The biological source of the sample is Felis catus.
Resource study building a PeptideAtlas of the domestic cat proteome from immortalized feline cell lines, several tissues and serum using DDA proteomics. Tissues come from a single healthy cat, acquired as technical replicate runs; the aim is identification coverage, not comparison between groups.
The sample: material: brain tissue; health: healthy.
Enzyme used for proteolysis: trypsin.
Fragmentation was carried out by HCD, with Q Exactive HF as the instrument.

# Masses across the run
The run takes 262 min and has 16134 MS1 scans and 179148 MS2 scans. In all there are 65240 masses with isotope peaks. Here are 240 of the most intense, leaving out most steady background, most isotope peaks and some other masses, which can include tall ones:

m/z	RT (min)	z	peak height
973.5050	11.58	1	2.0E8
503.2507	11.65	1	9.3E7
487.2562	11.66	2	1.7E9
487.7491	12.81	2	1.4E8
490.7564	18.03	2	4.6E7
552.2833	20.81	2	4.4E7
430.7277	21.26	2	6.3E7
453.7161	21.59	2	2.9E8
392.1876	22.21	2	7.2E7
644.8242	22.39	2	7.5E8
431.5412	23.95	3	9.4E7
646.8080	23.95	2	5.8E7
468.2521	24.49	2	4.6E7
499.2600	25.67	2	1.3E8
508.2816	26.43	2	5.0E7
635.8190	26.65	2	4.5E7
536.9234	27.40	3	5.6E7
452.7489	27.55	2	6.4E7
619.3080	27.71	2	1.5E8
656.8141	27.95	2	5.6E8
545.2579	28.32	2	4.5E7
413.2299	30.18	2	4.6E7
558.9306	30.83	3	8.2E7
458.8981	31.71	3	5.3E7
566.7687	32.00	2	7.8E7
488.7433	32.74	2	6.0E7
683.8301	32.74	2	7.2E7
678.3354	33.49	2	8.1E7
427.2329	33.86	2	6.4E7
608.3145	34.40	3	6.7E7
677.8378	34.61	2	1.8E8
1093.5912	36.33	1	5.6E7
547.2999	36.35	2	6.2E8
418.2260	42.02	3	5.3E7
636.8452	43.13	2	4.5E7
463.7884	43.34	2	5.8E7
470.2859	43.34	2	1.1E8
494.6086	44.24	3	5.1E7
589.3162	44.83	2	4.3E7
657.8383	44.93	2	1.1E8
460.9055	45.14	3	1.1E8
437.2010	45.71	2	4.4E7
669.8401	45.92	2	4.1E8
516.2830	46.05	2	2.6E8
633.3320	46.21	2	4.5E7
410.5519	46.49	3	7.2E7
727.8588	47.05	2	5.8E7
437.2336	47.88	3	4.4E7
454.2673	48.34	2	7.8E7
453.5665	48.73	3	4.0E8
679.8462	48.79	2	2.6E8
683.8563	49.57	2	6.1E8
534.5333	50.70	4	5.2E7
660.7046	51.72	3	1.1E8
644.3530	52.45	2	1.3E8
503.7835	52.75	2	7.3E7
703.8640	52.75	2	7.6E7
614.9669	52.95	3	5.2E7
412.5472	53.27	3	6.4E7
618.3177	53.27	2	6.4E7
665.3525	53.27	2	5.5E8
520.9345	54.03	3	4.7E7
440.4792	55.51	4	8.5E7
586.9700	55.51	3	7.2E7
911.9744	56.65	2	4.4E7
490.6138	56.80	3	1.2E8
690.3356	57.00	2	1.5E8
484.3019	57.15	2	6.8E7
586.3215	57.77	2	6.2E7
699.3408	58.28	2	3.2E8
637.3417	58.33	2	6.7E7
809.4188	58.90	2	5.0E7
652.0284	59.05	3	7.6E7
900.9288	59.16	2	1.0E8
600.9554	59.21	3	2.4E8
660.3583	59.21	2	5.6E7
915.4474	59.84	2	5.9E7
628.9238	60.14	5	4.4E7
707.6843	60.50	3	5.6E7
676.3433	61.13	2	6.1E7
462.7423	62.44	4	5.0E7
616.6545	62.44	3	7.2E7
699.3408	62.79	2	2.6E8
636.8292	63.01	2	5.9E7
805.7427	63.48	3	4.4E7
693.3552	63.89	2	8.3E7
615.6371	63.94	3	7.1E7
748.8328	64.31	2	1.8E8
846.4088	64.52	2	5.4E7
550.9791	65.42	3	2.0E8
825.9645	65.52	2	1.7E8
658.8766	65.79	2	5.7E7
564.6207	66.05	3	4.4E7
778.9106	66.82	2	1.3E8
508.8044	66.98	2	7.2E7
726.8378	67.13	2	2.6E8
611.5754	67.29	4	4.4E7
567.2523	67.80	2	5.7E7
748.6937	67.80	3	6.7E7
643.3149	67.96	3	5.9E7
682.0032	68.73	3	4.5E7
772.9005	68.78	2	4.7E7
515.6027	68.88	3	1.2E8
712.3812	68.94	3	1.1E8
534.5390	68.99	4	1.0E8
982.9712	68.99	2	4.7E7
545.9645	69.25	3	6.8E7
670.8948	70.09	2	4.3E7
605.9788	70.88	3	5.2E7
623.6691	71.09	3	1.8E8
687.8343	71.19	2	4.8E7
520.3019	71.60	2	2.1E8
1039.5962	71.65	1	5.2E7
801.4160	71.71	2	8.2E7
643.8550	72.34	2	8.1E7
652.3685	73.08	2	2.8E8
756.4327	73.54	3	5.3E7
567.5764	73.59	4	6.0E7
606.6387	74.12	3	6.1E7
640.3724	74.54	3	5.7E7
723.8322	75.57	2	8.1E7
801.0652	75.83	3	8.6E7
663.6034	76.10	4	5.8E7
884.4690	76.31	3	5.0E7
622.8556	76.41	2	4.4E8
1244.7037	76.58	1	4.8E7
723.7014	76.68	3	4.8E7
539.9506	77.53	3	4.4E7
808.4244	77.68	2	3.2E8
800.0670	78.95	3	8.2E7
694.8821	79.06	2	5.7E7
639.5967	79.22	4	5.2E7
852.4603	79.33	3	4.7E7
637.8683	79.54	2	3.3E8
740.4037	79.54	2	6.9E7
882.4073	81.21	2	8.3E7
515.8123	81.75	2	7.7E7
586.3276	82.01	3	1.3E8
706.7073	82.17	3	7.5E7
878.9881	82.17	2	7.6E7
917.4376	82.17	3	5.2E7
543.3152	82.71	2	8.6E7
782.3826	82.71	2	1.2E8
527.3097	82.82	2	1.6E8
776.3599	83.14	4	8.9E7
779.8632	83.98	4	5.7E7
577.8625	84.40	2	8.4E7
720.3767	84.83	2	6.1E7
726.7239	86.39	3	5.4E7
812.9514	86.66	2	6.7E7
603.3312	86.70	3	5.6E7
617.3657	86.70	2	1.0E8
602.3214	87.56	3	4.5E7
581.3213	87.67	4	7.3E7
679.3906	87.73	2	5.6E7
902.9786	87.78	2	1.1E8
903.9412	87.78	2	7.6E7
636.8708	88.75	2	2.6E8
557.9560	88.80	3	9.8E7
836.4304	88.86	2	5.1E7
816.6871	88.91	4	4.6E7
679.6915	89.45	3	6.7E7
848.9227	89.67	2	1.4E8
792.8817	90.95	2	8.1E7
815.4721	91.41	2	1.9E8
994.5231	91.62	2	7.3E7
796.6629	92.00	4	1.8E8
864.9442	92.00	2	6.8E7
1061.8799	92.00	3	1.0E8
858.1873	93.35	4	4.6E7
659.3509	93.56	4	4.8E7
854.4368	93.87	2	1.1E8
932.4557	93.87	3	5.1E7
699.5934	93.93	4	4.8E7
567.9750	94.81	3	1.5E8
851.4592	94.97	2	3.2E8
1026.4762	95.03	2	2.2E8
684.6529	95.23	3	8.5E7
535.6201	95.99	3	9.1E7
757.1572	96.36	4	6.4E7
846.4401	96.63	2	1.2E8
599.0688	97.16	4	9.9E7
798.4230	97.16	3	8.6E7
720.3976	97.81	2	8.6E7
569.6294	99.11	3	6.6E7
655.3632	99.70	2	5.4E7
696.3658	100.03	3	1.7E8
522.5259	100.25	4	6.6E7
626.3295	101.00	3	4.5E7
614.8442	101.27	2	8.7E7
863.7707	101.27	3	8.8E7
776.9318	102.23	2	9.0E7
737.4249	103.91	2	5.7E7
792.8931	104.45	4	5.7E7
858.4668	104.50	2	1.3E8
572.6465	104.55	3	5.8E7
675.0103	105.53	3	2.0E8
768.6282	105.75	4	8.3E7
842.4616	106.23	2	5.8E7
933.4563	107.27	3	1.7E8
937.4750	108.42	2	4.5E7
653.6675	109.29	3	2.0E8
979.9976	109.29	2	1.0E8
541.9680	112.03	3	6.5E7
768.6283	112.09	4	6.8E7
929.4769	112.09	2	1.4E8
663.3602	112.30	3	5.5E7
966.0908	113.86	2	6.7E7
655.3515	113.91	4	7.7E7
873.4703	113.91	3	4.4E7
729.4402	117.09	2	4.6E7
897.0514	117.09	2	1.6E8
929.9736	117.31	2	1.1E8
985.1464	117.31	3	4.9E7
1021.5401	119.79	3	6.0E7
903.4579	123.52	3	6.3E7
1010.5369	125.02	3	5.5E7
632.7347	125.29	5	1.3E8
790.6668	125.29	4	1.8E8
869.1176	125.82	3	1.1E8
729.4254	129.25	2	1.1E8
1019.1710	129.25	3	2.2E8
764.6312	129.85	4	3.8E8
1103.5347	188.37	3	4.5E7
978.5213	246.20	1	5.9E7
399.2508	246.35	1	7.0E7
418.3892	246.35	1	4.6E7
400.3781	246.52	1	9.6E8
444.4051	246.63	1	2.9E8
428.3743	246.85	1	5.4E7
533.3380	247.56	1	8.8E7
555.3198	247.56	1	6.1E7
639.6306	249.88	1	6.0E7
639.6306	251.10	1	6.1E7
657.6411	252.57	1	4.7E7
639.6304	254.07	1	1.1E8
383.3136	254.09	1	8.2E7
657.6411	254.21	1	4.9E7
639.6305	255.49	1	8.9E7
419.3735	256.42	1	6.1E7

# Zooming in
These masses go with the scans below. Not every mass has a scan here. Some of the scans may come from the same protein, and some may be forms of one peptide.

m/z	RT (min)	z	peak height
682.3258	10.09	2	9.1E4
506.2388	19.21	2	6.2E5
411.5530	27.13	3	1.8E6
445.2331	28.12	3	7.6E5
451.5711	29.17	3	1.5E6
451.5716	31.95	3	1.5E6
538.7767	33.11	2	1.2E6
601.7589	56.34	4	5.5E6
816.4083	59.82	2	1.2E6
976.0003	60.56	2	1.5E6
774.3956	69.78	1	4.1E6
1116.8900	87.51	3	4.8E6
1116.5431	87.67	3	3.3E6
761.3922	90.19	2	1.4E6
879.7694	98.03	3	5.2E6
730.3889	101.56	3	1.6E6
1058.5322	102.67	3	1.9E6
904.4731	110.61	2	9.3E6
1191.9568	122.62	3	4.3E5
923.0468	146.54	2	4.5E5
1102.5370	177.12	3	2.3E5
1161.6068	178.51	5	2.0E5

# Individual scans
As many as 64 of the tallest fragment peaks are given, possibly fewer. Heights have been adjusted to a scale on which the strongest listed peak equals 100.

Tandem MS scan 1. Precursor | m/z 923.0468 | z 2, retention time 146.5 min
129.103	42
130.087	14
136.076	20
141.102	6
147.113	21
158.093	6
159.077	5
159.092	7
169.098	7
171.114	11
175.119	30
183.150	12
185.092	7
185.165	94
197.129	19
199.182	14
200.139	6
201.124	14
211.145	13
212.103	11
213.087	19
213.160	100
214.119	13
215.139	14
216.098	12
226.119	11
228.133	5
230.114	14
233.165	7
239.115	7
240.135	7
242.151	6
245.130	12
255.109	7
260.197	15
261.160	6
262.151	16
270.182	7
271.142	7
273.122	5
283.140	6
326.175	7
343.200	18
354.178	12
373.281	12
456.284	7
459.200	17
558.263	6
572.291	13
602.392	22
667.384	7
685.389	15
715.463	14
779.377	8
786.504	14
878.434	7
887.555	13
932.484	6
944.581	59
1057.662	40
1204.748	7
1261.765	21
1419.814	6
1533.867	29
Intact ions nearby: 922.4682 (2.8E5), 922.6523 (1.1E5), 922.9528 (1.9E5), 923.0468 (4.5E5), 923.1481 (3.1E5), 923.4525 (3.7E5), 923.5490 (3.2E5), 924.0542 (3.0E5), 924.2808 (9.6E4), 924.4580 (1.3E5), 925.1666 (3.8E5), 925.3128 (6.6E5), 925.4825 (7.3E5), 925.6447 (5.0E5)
Assigned peaks: 147.113 [y1 +K]; 260.197 [y2 +L]; 373.281 [y3 +L]; 602.392 [y5 +TQ]; 715.463 [y6 +L]; 786.504 [y7 +A]; 887.555 [y8 +T]; 944.581 [y9 +G]; 1057.662 [y10 +I]; 1204.748 [y11 +F]; 1261.765 [y12 +G]; 1419.814 [y14 +GT]; 1533.867 [y16 +GG]; 213.160 [b2 +VL]; 129.103 [y1-H2O]; 130.087 [y1-NH3]; 185.165 [a2]; 159.077 [internal-GT]; 171.114 [internal-IG]; 197.129 [internal-LT-H2O]; 212.103 [internal-TQ-H2O]; 214.119 [internal-VGG]; 215.139 [internal-LT]; 216.098 [internal-GGT]; 230.114 [internal-TQ]; 233.165 [internal-FI-CO]; 242.151 [internal-QL]; 261.160 [internal-FI]; 270.182 [internal-LVG]; 271.142 [internal-VGGG]; 273.122 [internal-GGGT]; 343.200 [internal-LTQ]; 456.284 [internal-LTQL]
Match: VLVGGGTGFIGTALTQLLK (confidence 99%)
Source protein: Short chain dehydrogenase/reductase family 39U member 1 (SDR39U1, A0ABI7Y9Z7)

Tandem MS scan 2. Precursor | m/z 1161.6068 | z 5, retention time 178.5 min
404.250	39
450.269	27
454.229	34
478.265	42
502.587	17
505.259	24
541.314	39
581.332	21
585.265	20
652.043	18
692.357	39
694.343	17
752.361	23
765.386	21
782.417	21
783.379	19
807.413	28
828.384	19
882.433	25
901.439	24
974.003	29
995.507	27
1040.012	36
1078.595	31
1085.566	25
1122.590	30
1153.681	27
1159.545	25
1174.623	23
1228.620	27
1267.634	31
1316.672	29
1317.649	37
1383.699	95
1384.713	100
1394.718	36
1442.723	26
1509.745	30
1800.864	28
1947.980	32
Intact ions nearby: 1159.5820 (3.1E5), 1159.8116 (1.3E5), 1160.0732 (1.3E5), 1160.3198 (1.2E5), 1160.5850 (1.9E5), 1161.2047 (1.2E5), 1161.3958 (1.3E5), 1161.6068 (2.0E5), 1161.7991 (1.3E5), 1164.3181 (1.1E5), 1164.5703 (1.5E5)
Assigned peaks: none made
Match: no reliable match

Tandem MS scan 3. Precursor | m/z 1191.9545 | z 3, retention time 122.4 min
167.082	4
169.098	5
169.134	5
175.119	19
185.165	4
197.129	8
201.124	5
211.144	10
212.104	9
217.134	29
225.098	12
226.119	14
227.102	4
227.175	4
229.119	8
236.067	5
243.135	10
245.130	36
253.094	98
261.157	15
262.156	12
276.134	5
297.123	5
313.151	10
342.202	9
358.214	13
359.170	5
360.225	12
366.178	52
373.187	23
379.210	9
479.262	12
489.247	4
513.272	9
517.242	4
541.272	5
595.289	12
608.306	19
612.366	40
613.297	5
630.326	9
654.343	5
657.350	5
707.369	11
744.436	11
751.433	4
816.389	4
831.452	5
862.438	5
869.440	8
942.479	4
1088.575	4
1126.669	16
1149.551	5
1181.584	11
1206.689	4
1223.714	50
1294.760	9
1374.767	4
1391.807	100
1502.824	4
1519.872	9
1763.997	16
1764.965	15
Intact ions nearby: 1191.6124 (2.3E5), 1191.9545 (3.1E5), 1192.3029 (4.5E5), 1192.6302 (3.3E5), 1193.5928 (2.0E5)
Assigned peaks: 175.119 [y1 +R]; 744.436 [y6]; 1126.669 [y10]; 1223.714 [y11 +P]; 612.366 [y11^2]; 1294.760 [y12 +A]; 1391.807 [y13 +P]; 1519.872 [y14 +Q]; 1763.997 [y16 +PF]; 517.242 [b5]; 630.326 [b6 +L]; 942.479 [b10]; 513.272 [y4-NH3]; 1206.689 [y11-NH3]; 1374.767 [y13-NH3]; 1502.824 [y14-NH3]; 751.433 [y14-H2O^2]; 613.297 [b6-NH3]; 245.130 [a3]; 489.247 [a5]; 226.119 [internal-GAP]; 313.151 [internal-TNP]; 358.214 [internal-PFL]; 373.187 [internal-PFQ]
Match: ASNPFLPSGAPTTGPSITNPFQPAPPATLTLNQLR (confidence 90%)
Source protein: ENTH domain-containing protein (EPN1, A0ABI7ZUU4)

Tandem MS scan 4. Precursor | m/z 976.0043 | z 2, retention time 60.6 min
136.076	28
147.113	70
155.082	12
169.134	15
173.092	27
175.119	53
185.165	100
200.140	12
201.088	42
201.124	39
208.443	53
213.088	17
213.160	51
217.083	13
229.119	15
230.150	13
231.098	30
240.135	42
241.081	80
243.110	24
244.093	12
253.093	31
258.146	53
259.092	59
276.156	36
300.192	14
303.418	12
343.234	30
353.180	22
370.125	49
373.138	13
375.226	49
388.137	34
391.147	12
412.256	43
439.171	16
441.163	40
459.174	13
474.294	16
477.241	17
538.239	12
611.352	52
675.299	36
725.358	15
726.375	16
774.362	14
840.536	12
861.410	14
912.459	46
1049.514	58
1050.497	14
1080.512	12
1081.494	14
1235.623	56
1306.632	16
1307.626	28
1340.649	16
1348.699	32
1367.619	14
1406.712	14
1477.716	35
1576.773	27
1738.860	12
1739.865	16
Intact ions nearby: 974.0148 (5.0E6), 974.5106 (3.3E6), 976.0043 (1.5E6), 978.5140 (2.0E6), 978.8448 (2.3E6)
Assigned peaks: 147.113 [y1 +K]; 276.156 [y2 +E]; 375.226 [y3 +V]; 474.294 [y4 +V]; 611.352 [y5 +H]; 726.375 [y6 +D]; 912.459 [y7 +W]; 1049.514 [y8 +H]; 1235.623 [y10 +SV]; 1348.699 [y11 +I]; 1738.860 [y15]; 213.160 [b2 +VL]; 300.192 [b3 +S]; 1340.649 [b12]; 1477.716 [b13 +H]; 1576.773 [b14 +V]; 258.146 [y2-H2O]; 861.410 [y15-NH3^2]; 185.165 [a2]; 391.147 [internal-SSSE]; 439.171 [internal-HWD]; 538.239 [internal-VHWD]; 1739.865 [y15 iso1]
Match: VLSSSEISVHWDHVVEK (confidence 99%)
Source protein: Contactin-1 (CNTN1, A0ABI7YJX7)

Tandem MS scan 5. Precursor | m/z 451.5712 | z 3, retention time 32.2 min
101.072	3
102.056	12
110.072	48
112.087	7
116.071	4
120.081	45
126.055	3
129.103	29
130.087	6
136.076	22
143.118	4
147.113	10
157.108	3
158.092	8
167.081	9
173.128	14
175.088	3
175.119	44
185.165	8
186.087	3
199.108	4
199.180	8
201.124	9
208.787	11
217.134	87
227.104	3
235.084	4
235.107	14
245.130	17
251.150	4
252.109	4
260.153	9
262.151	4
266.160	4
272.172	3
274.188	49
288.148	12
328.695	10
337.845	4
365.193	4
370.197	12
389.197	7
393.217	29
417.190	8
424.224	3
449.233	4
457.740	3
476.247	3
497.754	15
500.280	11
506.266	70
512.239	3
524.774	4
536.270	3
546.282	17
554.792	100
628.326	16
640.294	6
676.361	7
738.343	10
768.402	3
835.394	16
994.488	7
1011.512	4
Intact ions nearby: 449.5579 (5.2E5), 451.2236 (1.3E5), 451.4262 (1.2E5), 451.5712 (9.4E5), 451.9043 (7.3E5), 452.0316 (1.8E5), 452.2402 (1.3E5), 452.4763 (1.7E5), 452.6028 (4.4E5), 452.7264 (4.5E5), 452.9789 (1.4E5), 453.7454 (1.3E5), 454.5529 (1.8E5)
Assigned peaks: 175.119 [y1 +R]; 274.188 [y2 +V]; 500.280 [y4 +PE]; 328.695 [y5^2 +R]; 393.217 [y6^2 +E]; 457.740 [y7^2 +E]; 506.266 [y8^2 +P]; 337.845 [y8^3]; 554.792 [y9^2 +P]; 370.197 [y9^3]; 628.326 [y10^2 +F]; 245.130 [b2 +PF]; 157.108 [y1-H2O]; 158.092 [y1-NH3]; 768.402 [y6-NH3]; 994.488 [y8-NH3]; 497.754 [y8-NH3^2]; 546.282 [y9-NH3^2]; 217.134 [a2]; 199.108 [internal-PE-CO]; 227.104 [internal-PE]; 738.343 [internal-PEERPE]; 102.056 [imm. E]; 112.087 [imm. R-NH3]; 120.081 [imm. F]
Match: PFPPEERPEVR (confidence 99%)
Source protein: Contactin-1 (CNTN1, A0ABI7YJX7)

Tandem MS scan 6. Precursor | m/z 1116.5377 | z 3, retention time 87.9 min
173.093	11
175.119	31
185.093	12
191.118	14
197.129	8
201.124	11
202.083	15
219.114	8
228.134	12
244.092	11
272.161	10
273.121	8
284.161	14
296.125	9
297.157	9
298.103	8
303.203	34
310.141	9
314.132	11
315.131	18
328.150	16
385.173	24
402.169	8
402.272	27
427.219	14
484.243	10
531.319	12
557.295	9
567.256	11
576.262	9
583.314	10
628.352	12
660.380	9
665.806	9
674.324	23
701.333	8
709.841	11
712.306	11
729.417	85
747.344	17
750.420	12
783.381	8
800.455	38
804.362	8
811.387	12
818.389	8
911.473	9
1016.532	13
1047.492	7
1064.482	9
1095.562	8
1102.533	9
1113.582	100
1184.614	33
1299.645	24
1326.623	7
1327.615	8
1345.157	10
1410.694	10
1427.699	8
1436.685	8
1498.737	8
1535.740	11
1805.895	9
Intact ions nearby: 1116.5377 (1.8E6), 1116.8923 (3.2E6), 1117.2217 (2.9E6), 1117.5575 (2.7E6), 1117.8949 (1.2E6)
Assigned peaks: 303.203 [y3 +GVK]; 402.272 [y4 +V]; 531.319 [y5 +E]; 729.417 [y7 +PT]; 800.455 [y8 +A]; 1016.532 [y10 +SE]; 1113.582 [y11 +P]; 557.295 [y11^2]; 1184.614 [y12 +A]; 1299.645 [y13 +D]; 1427.699 [y14 +Q]; 1498.737 [y15 +A]; 219.114 [b2 +AF]; 747.344 [b7]; 804.362 [b8 +G]; 1064.482 [b10 +PY]; 576.262 [b11^2 +S]; 1436.685 [b14 +LTA]; 1535.740 [b15 +V]; 1095.562 [y11-H2O]; 567.256 [b11-H2O^2]; 674.324 [b13-H2O^2]; 709.841 [b14-H2O^2]; 191.118 [a2]; 173.093 [internal-TA]; 185.093 [internal-PS]; 201.124 [internal-SL]; 202.083 [internal-NS]; 228.134 [internal-IN]; 244.092 [internal-QD]; 272.161 [internal-TAV]; 273.121 [internal-NSA]; 310.141 [internal-PTE-H2O]; 315.131 [internal-AQD]; 328.150 [internal-PTE]; 385.173 [internal-APSE]; 427.219 [internal-PTEV]; 484.243 [internal-PTEVG]; 583.314 [internal-PTEVGV]
Match: AFNNKGDGPYSLTAVINSAQDAPSEAPTEVGVK (confidence 99%)
Source protein: Contactin-1 (CNTN1, A0ABI7YJX7)

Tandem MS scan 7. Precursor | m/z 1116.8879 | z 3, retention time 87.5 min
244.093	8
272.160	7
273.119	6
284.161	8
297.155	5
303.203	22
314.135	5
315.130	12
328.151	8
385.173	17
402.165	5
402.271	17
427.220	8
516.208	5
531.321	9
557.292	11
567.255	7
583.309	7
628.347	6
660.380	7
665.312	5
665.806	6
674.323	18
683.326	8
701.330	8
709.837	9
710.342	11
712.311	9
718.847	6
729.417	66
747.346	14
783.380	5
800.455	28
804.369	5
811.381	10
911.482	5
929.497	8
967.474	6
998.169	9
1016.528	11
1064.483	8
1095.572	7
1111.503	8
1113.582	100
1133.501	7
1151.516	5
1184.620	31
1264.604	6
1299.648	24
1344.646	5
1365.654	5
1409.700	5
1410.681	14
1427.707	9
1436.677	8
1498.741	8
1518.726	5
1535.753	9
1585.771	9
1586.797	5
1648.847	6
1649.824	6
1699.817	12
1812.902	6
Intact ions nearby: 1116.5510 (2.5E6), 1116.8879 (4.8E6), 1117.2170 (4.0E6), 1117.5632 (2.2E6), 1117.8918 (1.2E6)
Assigned peaks: 303.203 [y3 +GVK]; 402.271 [y4 +V]; 531.321 [y5 +E]; 729.417 [y7 +PT]; 800.455 [y8 +A]; 929.497 [y9 +E]; 1016.528 [y10 +S]; 1113.582 [y11 +P]; 557.292 [y11^2]; 1184.620 [y12 +A]; 1299.648 [y13 +D]; 1427.707 [y14 +Q]; 1498.741 [y15 +A]; 1585.771 [y16 +S]; 1699.817 [y17 +N]; 1812.902 [y18 +I]; 747.346 [b7]; 804.369 [b8 +G]; 1064.483 [b10 +PY]; 1151.516 [b11 +S]; 1264.604 [b12 +L]; 1365.654 [b13 +T]; 683.326 [b13^2]; 1436.677 [b14 +A]; 718.847 [b14^2]; 1535.753 [b15 +V]; 1648.847 [b16 +I]; 911.482 [y9-H2O]; 1095.572 [y11-H2O]; 1409.700 [y14-H2O]; 1410.681 [y14-NH3]; 1133.501 [b11-H2O]; 567.255 [b11-H2O^2]; 674.323 [b13-H2O^2]; 709.837 [b14-H2O^2]; 1518.726 [b15-NH3]; 244.093 [internal-QD]; 272.160 [internal-TAV]; 273.119 [internal-NSA]; 314.135 [internal-PSE]; 315.130 [internal-AQD]; 328.151 [internal-PTE]; 385.173 [internal-APSE]; 402.165 [internal-SAQD]; 427.220 [internal-PTEV]; 583.309 [internal-PTEVGV]; 710.342 [b14-H2O^2 iso1]
Match: AFNNKGDGPYSLTAVINSAQDAPSEAPTEVGVK as its M+1 isotope (confidence 99%)
Source protein: Contactin-1 (CNTN1, A0ABI7YJX7)

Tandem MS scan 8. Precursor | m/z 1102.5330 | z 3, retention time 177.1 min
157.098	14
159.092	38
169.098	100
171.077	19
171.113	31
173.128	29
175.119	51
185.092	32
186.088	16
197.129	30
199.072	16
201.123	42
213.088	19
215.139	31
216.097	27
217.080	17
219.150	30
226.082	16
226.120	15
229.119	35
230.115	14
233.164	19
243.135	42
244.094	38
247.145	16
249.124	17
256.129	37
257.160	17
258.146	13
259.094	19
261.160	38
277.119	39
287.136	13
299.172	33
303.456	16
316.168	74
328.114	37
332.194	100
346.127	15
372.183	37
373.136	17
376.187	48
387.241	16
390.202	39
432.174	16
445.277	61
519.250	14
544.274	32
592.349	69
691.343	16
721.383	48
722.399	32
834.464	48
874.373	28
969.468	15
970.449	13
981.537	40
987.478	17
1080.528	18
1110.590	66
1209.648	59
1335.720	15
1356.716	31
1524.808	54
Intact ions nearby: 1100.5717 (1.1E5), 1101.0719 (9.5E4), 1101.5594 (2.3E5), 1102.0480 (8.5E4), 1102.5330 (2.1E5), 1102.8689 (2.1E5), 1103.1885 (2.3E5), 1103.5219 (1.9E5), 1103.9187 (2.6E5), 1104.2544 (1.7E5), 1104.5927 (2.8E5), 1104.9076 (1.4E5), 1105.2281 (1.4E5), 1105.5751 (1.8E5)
Assigned peaks: 332.194 [y3 +GQK]; 445.277 [y4 +L]; 592.349 [y5 +F]; 721.383 [y6 +E]; 834.464 [y7 +L]; 981.537 [y8 +F]; 1110.590 [y9 +E]; 1209.648 [y10 +V]; 1356.716 [y11 +F]; 1524.808 [y13 +PA]; 171.113 [b2 +LG]; 299.172 [b3 +Q]; 874.373 [b8]; 987.478 [b9 +L]; 257.160 [y2-H2O]; 258.146 [y2-NH3]; 969.468 [b9-H2O]; 970.449 [b9-NH3]; 256.129 [internal-SPA]; 287.136 [internal-GQT]; 316.168 [internal-PAF]; 328.114 [internal-SEE-H2O]; 346.127 [internal-SEE]; 373.136 [internal-NEE]; 376.187 [internal-FVE]; 390.202 [internal-ELF]; 432.174 [internal-STNE]; 544.274 [internal-PAFVE]; 691.343 [internal-PAFVEF]
Match: LGQTSEEELFSTNEESPAFVEFLEFLGQK (confidence 99%)
Source protein: Rap-GAP domain-containing protein (RAP1GAP, A0ABI8AHA6)

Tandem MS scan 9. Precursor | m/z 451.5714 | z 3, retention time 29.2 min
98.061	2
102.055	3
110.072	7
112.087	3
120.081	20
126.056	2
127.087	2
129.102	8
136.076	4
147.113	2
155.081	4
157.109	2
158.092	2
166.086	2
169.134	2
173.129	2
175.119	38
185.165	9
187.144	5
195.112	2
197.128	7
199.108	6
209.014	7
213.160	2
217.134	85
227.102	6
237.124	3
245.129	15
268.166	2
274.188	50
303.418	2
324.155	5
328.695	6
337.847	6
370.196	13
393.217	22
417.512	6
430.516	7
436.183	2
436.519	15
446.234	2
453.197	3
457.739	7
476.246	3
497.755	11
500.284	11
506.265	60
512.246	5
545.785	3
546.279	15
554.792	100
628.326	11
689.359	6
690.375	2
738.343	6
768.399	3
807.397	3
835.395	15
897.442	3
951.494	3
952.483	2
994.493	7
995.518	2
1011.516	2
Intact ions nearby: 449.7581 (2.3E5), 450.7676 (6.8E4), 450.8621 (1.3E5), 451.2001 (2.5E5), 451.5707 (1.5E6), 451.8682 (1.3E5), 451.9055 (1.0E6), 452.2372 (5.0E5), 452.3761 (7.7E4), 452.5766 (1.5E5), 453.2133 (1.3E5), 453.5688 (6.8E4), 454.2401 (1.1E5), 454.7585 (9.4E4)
The same precursor as scan 5, but 3 min earlier. Recurring here: that scan's y5^2, y6^2, y7^2, y8^2, y8^3, y9^2, y9^3 and y10^2.
Assigned peaks: 175.119 [y1 +R]; 274.188 [y2 +V]; 500.284 [y4 +PE]; 328.695 [y5^2 +R]; 393.217 [y6^2 +E]; 457.739 [y7^2 +E]; 1011.516 [y8 +P]; 506.265 [y8^2]; 337.847 [y8^3]; 554.792 [y9^2 +P]; 370.196 [y9^3]; 628.326 [y10^2 +F]; 245.129 [b2 +PF]; 157.109 [y1-H2O]; 158.092 [y1-NH3]; 768.399 [y6-NH3]; 897.442 [y7-NH3]; 994.493 [y8-NH3]; 497.755 [y8-NH3^2]; 545.785 [y9-H2O^2]; 546.279 [y9-NH3^2]; 217.134 [a2]; 195.112 [internal-PP]; 199.108 [internal-PE-CO]; 227.102 [internal-PE]; 324.155 [internal-PPE]; 453.197 [internal-PPEE]; 512.246 [internal-PEER]; 738.343 [internal-PEERPE]; 102.055 [imm. E]; 112.087 [imm. R-NH3]; 120.081 [imm. F]
Match: PFPPEERPEVR (confidence 99%)
Source protein: Contactin-1 (CNTN1, A0ABI7YJX7)

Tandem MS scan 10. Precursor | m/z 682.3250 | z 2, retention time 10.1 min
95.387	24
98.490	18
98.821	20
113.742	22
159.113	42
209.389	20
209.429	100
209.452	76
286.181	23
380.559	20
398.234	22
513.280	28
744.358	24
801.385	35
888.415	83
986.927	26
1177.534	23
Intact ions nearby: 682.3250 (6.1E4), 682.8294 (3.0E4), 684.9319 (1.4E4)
Assigned peaks: 513.280 [y5]; 744.358 [y8 +GSS]; 801.385 [y9 +G]; 888.415 [y10 +S]; 1177.534 [y13 +STT]; 159.113 [a2]
Match: SVSTTSGGSSPGPSR (confidence 90%)
Source protein: Rap-GAP domain-containing protein (RAP1GAP, A0ABI8AHA6)

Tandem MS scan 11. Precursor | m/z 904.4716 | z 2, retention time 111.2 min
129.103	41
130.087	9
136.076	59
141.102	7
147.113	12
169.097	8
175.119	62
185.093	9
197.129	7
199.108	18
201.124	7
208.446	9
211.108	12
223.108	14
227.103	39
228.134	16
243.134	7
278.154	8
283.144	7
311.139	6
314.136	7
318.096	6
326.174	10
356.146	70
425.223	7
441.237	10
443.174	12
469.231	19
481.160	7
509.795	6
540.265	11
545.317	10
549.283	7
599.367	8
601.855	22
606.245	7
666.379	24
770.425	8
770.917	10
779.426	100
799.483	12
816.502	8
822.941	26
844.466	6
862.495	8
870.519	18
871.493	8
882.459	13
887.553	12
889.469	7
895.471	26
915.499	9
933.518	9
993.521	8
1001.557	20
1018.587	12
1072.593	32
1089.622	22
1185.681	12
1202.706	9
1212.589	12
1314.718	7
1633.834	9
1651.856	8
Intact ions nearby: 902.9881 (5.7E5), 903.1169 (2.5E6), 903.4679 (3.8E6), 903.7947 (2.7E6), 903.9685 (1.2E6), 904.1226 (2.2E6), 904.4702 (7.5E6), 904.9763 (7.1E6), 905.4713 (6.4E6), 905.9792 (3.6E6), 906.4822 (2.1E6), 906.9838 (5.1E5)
Assigned peaks: 175.119 [y1 +R]; 816.502 [y7]; 887.553 [y8 +A]; 1018.587 [y9 +M]; 509.795 [y9^2]; 1089.622 [y10 +A]; 545.317 [y10^2]; 1202.706 [y11 +I]; 601.855 [y11^2]; 666.379 [y12^2 +E]; 779.426 [y14^2 +PE]; 822.941 [y15^2 +S]; 606.245 [b5]; 1633.834 [b15]; 599.367 [y5-NH3]; 799.483 [y7-NH3]; 870.519 [y8-NH3]; 1001.557 [y9-NH3]; 1072.593 [y10-NH3]; 1185.681 [y11-NH3]; 1314.718 [y12-NH3]; 770.425 [y14-H2O^2]; 770.917 [y14-NH3^2]; 223.108 [a2]; 895.471 [prec-H2O^2]; 185.093 [internal-SP]; 199.108 [internal-PE-CO]; 201.124 [internal-TV]; 227.103 [internal-PE]; 243.134 [internal-EI]; 314.136 [internal-SPE]; 356.146 [internal-PEE]; 469.231 [internal-PEEI]; 540.265 [internal-PEEIA]; 136.076 [imm. Y]
Match: YSPEEIAMATVTALRR (confidence 99%)
Source protein: Fructose-bisphosphate aldolase (ALDOC, A0ABI7ZFD5)

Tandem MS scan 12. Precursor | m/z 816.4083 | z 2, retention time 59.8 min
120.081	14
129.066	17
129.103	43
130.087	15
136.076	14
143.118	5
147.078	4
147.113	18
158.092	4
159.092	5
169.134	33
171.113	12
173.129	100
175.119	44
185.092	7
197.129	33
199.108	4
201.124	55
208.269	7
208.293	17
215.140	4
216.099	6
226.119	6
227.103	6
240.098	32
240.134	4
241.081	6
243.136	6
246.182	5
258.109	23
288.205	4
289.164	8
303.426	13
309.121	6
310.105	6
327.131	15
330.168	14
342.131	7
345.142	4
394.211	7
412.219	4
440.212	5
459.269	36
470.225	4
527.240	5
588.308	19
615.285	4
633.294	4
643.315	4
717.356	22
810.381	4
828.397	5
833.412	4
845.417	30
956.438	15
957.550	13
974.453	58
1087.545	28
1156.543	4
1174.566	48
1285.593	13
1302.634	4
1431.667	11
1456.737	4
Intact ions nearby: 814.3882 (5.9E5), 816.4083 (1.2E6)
Assigned peaks: 175.119 [y1 +R]; 289.164 [y2 +N]; 459.269 [y4 +GL]; 588.308 [y5 +E]; 717.356 [y6 +E]; 845.417 [y7 +Q]; 974.453 [y8 +E]; 1087.545 [y9 +I]; 1174.566 [y10 +S]; 1302.634 [y11 +Q]; 1431.667 [y12 +E]; 201.124 [b2 +SI]; 330.168 [b3 +E]; 158.092 [y1-NH3]; 828.397 [y7-NH3]; 956.438 [y8-H2O]; 1285.593 [y11-NH3]; 643.315 [y11-NH3^2]; 440.212 [b4-H2O]; 527.240 [b5-H2O]; 173.129 [a2]; 143.118 [internal-GL-CO]; 171.113 [internal-GL]; 215.140 [internal-IE-CO]; 216.099 [internal-QS]; 240.098 [internal-EQ-H2O]; 243.136 [internal-IE]; 258.109 [internal-EQ]; 327.131 [internal-EQS-H2O]; 345.142 [internal-EQS]
Match: SIEQSIEQEEGLNR (confidence 99%)
Source protein: Syntaxin-1A (STX1A, A0ABI8A7D9)

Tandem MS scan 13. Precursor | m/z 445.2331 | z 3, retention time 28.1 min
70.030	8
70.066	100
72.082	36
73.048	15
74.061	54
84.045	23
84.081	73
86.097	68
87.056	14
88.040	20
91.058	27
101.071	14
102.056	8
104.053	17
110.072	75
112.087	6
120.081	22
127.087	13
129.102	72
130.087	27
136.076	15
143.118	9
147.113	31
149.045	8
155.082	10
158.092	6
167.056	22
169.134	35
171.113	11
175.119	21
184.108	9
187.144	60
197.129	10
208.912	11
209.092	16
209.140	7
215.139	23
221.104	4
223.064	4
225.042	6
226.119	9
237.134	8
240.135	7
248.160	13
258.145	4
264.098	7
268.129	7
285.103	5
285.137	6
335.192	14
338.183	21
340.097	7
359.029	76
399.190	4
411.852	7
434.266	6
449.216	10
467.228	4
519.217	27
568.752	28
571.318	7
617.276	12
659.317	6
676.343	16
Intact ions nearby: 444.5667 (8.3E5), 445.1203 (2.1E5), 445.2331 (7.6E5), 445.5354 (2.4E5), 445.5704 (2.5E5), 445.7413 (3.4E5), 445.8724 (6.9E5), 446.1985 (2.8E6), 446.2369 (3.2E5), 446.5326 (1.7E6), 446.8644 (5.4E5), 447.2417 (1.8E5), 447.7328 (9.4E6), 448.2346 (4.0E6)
Assigned peaks: 147.113 [y1 +K]; 74.061 [y1^2]; 248.160 [y2 +T]; 335.192 [y3 +S]; 434.266 [y4 +V]; 571.318 [y5 +H]; 129.102 [y1-H2O]; 130.087 [y1-NH3]; 226.119 [b2-NH3]; 87.056 [a1]; 72.082 [imm. V]; 84.045 [imm. E-H2O]; 84.081 [imm. K-NH3]; 86.097 [imm. L/I]; 102.056 [imm. E]; 104.053 [imm. M]; 110.072 [imm. H]; 120.081 [imm. F]
Match: NKEIMFHVSTK (confidence 98%)
Source protein: Rap-GAP domain-containing protein (RAP1GAP, A0ABI8AHA6)

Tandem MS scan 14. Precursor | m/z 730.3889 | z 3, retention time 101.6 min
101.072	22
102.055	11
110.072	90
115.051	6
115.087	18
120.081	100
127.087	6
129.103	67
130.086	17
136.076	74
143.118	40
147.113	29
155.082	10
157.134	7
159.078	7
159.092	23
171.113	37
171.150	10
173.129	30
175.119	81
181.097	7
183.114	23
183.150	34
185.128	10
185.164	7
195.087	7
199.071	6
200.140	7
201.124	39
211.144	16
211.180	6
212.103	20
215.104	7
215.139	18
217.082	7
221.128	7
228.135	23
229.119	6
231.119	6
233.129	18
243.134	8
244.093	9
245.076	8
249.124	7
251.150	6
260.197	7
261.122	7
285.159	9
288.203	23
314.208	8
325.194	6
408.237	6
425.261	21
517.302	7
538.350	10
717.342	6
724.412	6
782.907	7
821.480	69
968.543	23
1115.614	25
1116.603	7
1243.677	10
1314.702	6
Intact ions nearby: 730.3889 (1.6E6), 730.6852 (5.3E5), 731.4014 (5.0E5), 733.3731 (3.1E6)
Assigned peaks: 175.119 [y1 +R]; 288.203 [y2 +I]; 425.261 [y3 +H]; 538.350 [y4 +I]; 821.480 [y6 +PW]; 968.543 [y7 +F]; 1115.614 [y8 +F]; 1243.677 [y9 +Q]; 171.113 [b2 +LG]; 408.237 [y3-NH3]; 143.118 [a2]; 115.051 [internal-GG]; 127.087 [internal-GP-CO]; 155.082 [internal-GP]; 183.150 [internal-PI-CO]; 195.087 [internal-GH]; 211.144 [internal-PI]; 212.103 [internal-GGP]; 228.135 [internal-GLG]; 251.150 [internal-IH]; 101.072 [imm. Q]; 110.072 [imm. H]; 120.081 [imm. F]; 159.092 [imm. W]
Match: LGLGGPIGSGHQFFPWIHIR (confidence 99%)
Source protein: Short chain dehydrogenase/reductase family 39U member 1 (SDR39U1, A0ABI7Y9Z7)

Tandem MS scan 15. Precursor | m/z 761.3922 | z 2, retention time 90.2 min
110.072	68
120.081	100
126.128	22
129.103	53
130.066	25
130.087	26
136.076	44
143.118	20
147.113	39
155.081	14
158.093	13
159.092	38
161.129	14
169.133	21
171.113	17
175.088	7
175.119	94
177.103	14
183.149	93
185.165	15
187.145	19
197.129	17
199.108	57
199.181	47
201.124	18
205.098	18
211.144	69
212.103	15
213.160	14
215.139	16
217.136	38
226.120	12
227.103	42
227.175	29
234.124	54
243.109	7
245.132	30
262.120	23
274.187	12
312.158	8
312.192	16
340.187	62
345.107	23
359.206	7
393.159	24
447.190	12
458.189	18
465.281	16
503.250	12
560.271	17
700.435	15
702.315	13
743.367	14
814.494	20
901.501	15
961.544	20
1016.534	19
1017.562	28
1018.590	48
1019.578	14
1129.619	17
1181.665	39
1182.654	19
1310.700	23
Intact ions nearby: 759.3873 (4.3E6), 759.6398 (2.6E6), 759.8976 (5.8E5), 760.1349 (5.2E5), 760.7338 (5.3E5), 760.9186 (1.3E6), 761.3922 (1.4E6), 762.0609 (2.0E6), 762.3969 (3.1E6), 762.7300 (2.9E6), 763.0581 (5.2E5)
Assigned peaks: 175.119 [y1 +R]; 700.435 [y6]; 901.501 [y8 +SN]; 1016.534 [y9 +D]; 1129.619 [y10 +L]; 262.120 [b2 +NF]; 393.159 [b3 +M]; 158.093 [y1-NH3]; 234.124 [a2]; 447.190 [internal-MLDS]; 120.081 [imm. F]
Match: NFMLDSNGELLIR (confidence 99%)
Source protein: Contactin-1 (CNTN1, A0ABI7YJX7)

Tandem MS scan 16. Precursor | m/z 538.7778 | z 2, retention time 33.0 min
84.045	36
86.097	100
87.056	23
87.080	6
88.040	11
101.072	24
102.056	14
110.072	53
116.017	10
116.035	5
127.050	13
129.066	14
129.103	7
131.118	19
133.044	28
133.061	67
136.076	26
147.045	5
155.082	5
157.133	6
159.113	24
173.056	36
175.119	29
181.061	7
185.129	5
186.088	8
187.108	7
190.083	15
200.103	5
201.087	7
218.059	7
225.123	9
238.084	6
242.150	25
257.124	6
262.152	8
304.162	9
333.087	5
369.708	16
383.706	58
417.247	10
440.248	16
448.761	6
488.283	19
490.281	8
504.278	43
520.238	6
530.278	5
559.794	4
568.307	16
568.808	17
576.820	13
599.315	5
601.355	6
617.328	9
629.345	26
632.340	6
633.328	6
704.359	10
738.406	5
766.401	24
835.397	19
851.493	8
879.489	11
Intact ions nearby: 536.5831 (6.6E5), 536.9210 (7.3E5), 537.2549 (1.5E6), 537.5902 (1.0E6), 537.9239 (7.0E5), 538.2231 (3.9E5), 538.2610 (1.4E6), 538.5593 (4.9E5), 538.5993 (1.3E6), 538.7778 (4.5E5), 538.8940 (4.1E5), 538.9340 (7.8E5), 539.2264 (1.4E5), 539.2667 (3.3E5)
Assigned peaks: 175.119 [y1 +R]; 262.152 [y2 +S]; 520.238 [y4 +EE]; 633.328 [y5 +I]; 704.359 [y6 +A]; 835.397 [y7 +M]; 242.150 [b2 +LQ]; 225.123 [b2-NH3]; 84.045 [imm. E-H2O]; 86.097 [imm. L/I]; 101.072 [imm. Q]; 102.056 [imm. E]
Match: LQMAIEESR (confidence 70%); or LQMALEESR (confidence 30%)
Source protein: ENTH domain-containing protein (EPN1, A0ABI7ZUU4)

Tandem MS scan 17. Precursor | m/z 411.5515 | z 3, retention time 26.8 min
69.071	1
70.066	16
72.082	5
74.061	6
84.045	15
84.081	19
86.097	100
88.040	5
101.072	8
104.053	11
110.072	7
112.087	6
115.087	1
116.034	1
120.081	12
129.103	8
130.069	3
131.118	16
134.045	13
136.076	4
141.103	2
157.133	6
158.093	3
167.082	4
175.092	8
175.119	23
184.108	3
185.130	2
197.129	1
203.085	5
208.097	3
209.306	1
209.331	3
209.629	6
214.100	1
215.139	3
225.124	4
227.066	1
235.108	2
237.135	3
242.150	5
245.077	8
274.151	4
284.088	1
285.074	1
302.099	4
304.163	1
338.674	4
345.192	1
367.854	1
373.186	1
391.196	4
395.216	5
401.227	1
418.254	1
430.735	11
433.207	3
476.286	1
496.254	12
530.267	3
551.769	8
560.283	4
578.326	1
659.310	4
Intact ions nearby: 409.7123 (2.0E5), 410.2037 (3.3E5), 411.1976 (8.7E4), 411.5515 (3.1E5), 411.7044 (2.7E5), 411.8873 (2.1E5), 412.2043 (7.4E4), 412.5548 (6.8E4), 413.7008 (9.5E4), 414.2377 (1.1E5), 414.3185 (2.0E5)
Assigned peaks: 175.119 [y1 +R]; 418.254 [y3 +SR]; 209.629 [y3^2]; 274.151 [y4^2 +E]; 338.674 [y5^2 +E]; 395.216 [y6^2 +I]; 430.735 [y7^2 +A]; 496.254 [y8^2 +M]; 560.283 [y9^2 +Q]; 242.150 [b2 +LQ]; 373.186 [b3 +M]; 158.093 [y1-NH3]; 401.227 [y3-NH3]; 530.267 [y4-NH3]; 659.310 [y5-NH3]; 551.769 [y9-NH3^2]; 225.124 [b2-NH3]; 345.192 [a3]; 157.133 [internal-AI-CO]; 175.092 [internal-MA-CO]; 185.130 [internal-AI]; 203.085 [internal-MA]; 84.045 [imm. E-H2O]; 86.097 [imm. L/I]; 101.072 [imm. Q]; 104.053 [imm. M]; 112.087 [imm. R-NH3]
Match: LQMAIEESRR (confidence 70%); or LQMALEESRR (confidence 30%)
Source protein: ENTH domain-containing protein (EPN1, A0ABI7ZUU4)

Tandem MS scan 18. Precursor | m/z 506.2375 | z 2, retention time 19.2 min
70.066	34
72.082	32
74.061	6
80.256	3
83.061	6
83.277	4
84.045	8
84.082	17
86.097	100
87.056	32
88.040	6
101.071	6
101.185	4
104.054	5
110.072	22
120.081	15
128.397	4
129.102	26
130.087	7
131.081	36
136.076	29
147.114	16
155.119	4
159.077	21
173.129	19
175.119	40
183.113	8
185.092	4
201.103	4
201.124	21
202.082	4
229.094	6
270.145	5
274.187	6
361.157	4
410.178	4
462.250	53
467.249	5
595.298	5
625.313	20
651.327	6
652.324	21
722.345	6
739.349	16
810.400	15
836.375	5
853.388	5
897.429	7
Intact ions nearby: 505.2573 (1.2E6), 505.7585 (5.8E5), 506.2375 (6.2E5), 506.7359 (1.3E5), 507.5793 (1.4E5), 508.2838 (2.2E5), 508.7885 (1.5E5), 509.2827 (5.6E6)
Assigned peaks: 175.119 [y1 +R]; 274.187 [y2 +V]; 462.250 [y4 +GM]; 625.313 [y5 +Y]; 739.349 [y6 +N]; 159.077 [b2 +AS]; 836.375 [y7-NH3]; 131.081 [a2]; 72.082 [imm. V]; 87.056 [imm. N]; 104.054 [imm. M]; 136.076 [imm. Y]
Match: ASNNYGMVR (confidence 99%)
Source protein: Contactin-1 (CNTN1, A0ABI7YJX7)

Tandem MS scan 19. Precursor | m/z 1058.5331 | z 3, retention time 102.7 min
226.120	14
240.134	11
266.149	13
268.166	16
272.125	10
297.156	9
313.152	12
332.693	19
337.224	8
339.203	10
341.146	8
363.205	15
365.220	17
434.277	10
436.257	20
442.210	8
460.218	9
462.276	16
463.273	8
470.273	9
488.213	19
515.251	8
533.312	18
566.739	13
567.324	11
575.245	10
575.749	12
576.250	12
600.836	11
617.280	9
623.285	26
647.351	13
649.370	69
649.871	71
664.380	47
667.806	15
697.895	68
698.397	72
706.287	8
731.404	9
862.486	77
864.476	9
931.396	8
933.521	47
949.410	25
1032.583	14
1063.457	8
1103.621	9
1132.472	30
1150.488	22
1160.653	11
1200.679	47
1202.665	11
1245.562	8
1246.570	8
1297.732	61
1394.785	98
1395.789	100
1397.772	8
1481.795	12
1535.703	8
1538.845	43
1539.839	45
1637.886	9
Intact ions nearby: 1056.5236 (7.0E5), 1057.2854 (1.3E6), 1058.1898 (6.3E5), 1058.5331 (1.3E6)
Assigned peaks: 470.273 [y4]; 567.324 [y5 +P]; 664.380 [y6 +P]; 332.693 [y6^2]; 862.486 [y8 +PT]; 933.521 [y9 +A]; 1032.583 [y10 +V]; 1103.621 [y11 +A]; 1200.679 [y12 +P]; 600.836 [y12^2]; 1297.732 [y13 +P]; 649.370 [y13^2]; 1394.785 [y14 +P]; 697.895 [y14^2]; 1481.795 [y15 +S]; 1538.845 [y16 +G]; 1637.886 [y17 +V]; 313.152 [b4]; 460.218 [b5 +F]; 575.245 [b6 +D]; 706.287 [b7 +M]; 949.410 [b10 +SGV]; 1063.457 [b12 +GG]; 1150.488 [b13 +S]; 647.351 [y6-NH3]; 442.210 [b5-H2O]; 931.396 [b10-H2O]; 1132.472 [b13-H2O]; 1245.562 [b14-H2O]; 226.120 [internal-PGA]; 266.149 [internal-PPA]; 268.166 [internal-PAV]; 272.125 [internal-AEA]; 339.203 [internal-PAVA]; 363.205 [internal-PPPA]; 365.220 [internal-PPAV]; 436.257 [internal-PPAVA]; 462.276 [internal-PPPAV]; 488.213 [internal-PGAFD]; 533.312 [internal-PPPAVA]; 576.250 [b6 iso1]; 649.871 [y13^2 iso1]; 698.397 [y14^2 iso1]; 1246.570 [b14-H2O iso1]; 1395.789 [y14 iso1]; 1539.839 [y16 iso1]
Match: SPGAFDMSGVGGSLAEAVGSPPPAVAPTPPPPTR as its M+2 isotope (confidence 99%)
Source protein: ENTH domain-containing protein (EPN1, A0ABI7ZUU4)

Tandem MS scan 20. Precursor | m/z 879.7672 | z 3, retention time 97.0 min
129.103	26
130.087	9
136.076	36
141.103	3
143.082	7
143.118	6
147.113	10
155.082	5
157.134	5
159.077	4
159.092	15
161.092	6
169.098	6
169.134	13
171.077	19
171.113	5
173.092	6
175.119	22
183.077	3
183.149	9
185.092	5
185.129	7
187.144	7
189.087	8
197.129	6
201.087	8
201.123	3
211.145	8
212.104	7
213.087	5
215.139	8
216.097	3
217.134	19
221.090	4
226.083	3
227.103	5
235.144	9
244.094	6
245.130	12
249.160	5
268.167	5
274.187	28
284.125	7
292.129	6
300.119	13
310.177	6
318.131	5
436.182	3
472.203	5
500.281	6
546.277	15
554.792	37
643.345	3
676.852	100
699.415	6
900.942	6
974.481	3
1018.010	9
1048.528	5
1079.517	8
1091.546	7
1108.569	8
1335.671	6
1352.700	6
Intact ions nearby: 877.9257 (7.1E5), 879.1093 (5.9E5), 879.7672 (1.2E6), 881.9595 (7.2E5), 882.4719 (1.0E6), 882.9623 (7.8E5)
Compared with scan 9, this peptide measures about 1284.59 Da heavier. Recurring here: scan 9's y1, y2, y4 and y9^2.
Assigned peaks: 175.119 [y1 +R]; 274.187 [y2 +V]; 500.281 [y4 +PE]; 1108.569 [y9]; 554.792 [y9^2]; 1352.700 [y11 +PF]; 676.852 [y11^2]; 900.942 [y15^2]; 974.481 [y16^2 +F]; 1018.010 [y17^2 +S]; 189.087 [b2 +ST]; 318.131 [b3 +E]; 1091.546 [y9-NH3]; 546.277 [y9-NH3^2]; 1335.671 [y11-NH3]; 171.077 [b2-H2O]; 300.119 [b3-H2O]; 472.203 [b5-H2O]; 161.092 [a2]; 155.082 [internal-AT-H2O]; 173.092 [internal-AT]; 183.077 [internal-EA-H2O]; 185.092 [internal-DP-CO]; 187.144 [internal-TL-CO]; 197.129 [internal-TL-H2O]; 201.087 [internal-EA]; 201.123 [internal-LS]; 213.087 [internal-DP]; 215.139 [internal-TL]; 217.134 [internal-PF-CO]; 221.090 [internal-GY]; 227.103 [internal-PE]; 245.130 [internal-PF]; 292.129 [internal-SFG]; 136.076 [imm. Y]
Match: STEATLSFGYLDPFPPEERPEVR (confidence 90%)
Source protein: Contactin-1 (CNTN1, A0ABI7YJX7)

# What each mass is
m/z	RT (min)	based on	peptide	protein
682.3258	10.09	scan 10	SVSTTSGGSSPGPSR	RAP1GAP
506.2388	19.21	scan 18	ASNNYGMVR	CNTN1
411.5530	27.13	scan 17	LQMAIEESRR (I or L uncertain)	EPN1
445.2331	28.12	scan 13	NKEIMFHVSTK	RAP1GAP
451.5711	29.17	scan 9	PFPPEERPEVR	CNTN1
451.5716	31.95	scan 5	PFPPEERPEVR	CNTN1
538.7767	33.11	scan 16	LQMAIEESR (I or L uncertain)	EPN1
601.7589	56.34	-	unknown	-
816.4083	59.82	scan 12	SIEQSIEQEEGLNR	STX1A
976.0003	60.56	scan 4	VLSSSEISVHWDHVVEK	CNTN1
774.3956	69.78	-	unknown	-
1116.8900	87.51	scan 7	AFNNKGDGPYSLTAVINSAQDAPSEAPTEVGVK as its M+1 isotope	CNTN1
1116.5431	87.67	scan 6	AFNNKGDGPYSLTAVINSAQDAPSEAPTEVGVK	CNTN1
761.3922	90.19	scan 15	NFMLDSNGELLIR	CNTN1
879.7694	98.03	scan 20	STEATLSFGYLDPFPPEERPEVR	CNTN1
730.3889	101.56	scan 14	LGLGGPIGSGHQFFPWIHIR	SDR39U1
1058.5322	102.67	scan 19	SPGAFDMSGVGGSLAEAVGSPPPAVAPTPPPPTR as its M+2 isotope	EPN1
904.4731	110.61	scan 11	YSPEEIAMATVTALRR	ALDOC
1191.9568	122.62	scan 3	ASNPFLPSGAPTTGPSITNPFQPAPPATLTLNQLR	EPN1
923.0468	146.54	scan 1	VLVGGGTGFIGTALTQLLK	SDR39U1
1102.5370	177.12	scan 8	LGQTSEEELFSTNEESPAFVEFLEFLGQK	RAP1GAP
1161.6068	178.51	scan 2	unknown	-

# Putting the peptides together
- Scans 1 and 14: 2 peptides of Short chain dehydrogenase/reductase family 39U member 1 (SDR39U1, A0ABI7Y9Z7). These scans cover residues 3-21 and 177-196 of its 294 residues.
- Scans 3, 16, 17 and 19: 4 peptides of ENTH domain-containing protein (EPN1, A0ABI7ZUU4). These scans cover residues 309-318, 501-534 and 566-600 of its 642 residues.
- Scans 4, 5, 6, 7, 9, 15, 18 and 20: 6 peptides of Contactin-1 (CNTN1, A0ABI7YJX7). These scans cover residues 116-147, 559-571 and 786-835 of its 1018 residues.
- Scans 8, 10 and 13: 3 peptides of Rap-GAP domain-containing protein (RAP1GAP, A0ABI8AHA6). These scans cover residues 233-261, 292-302 and 673-687 of its 838 residues.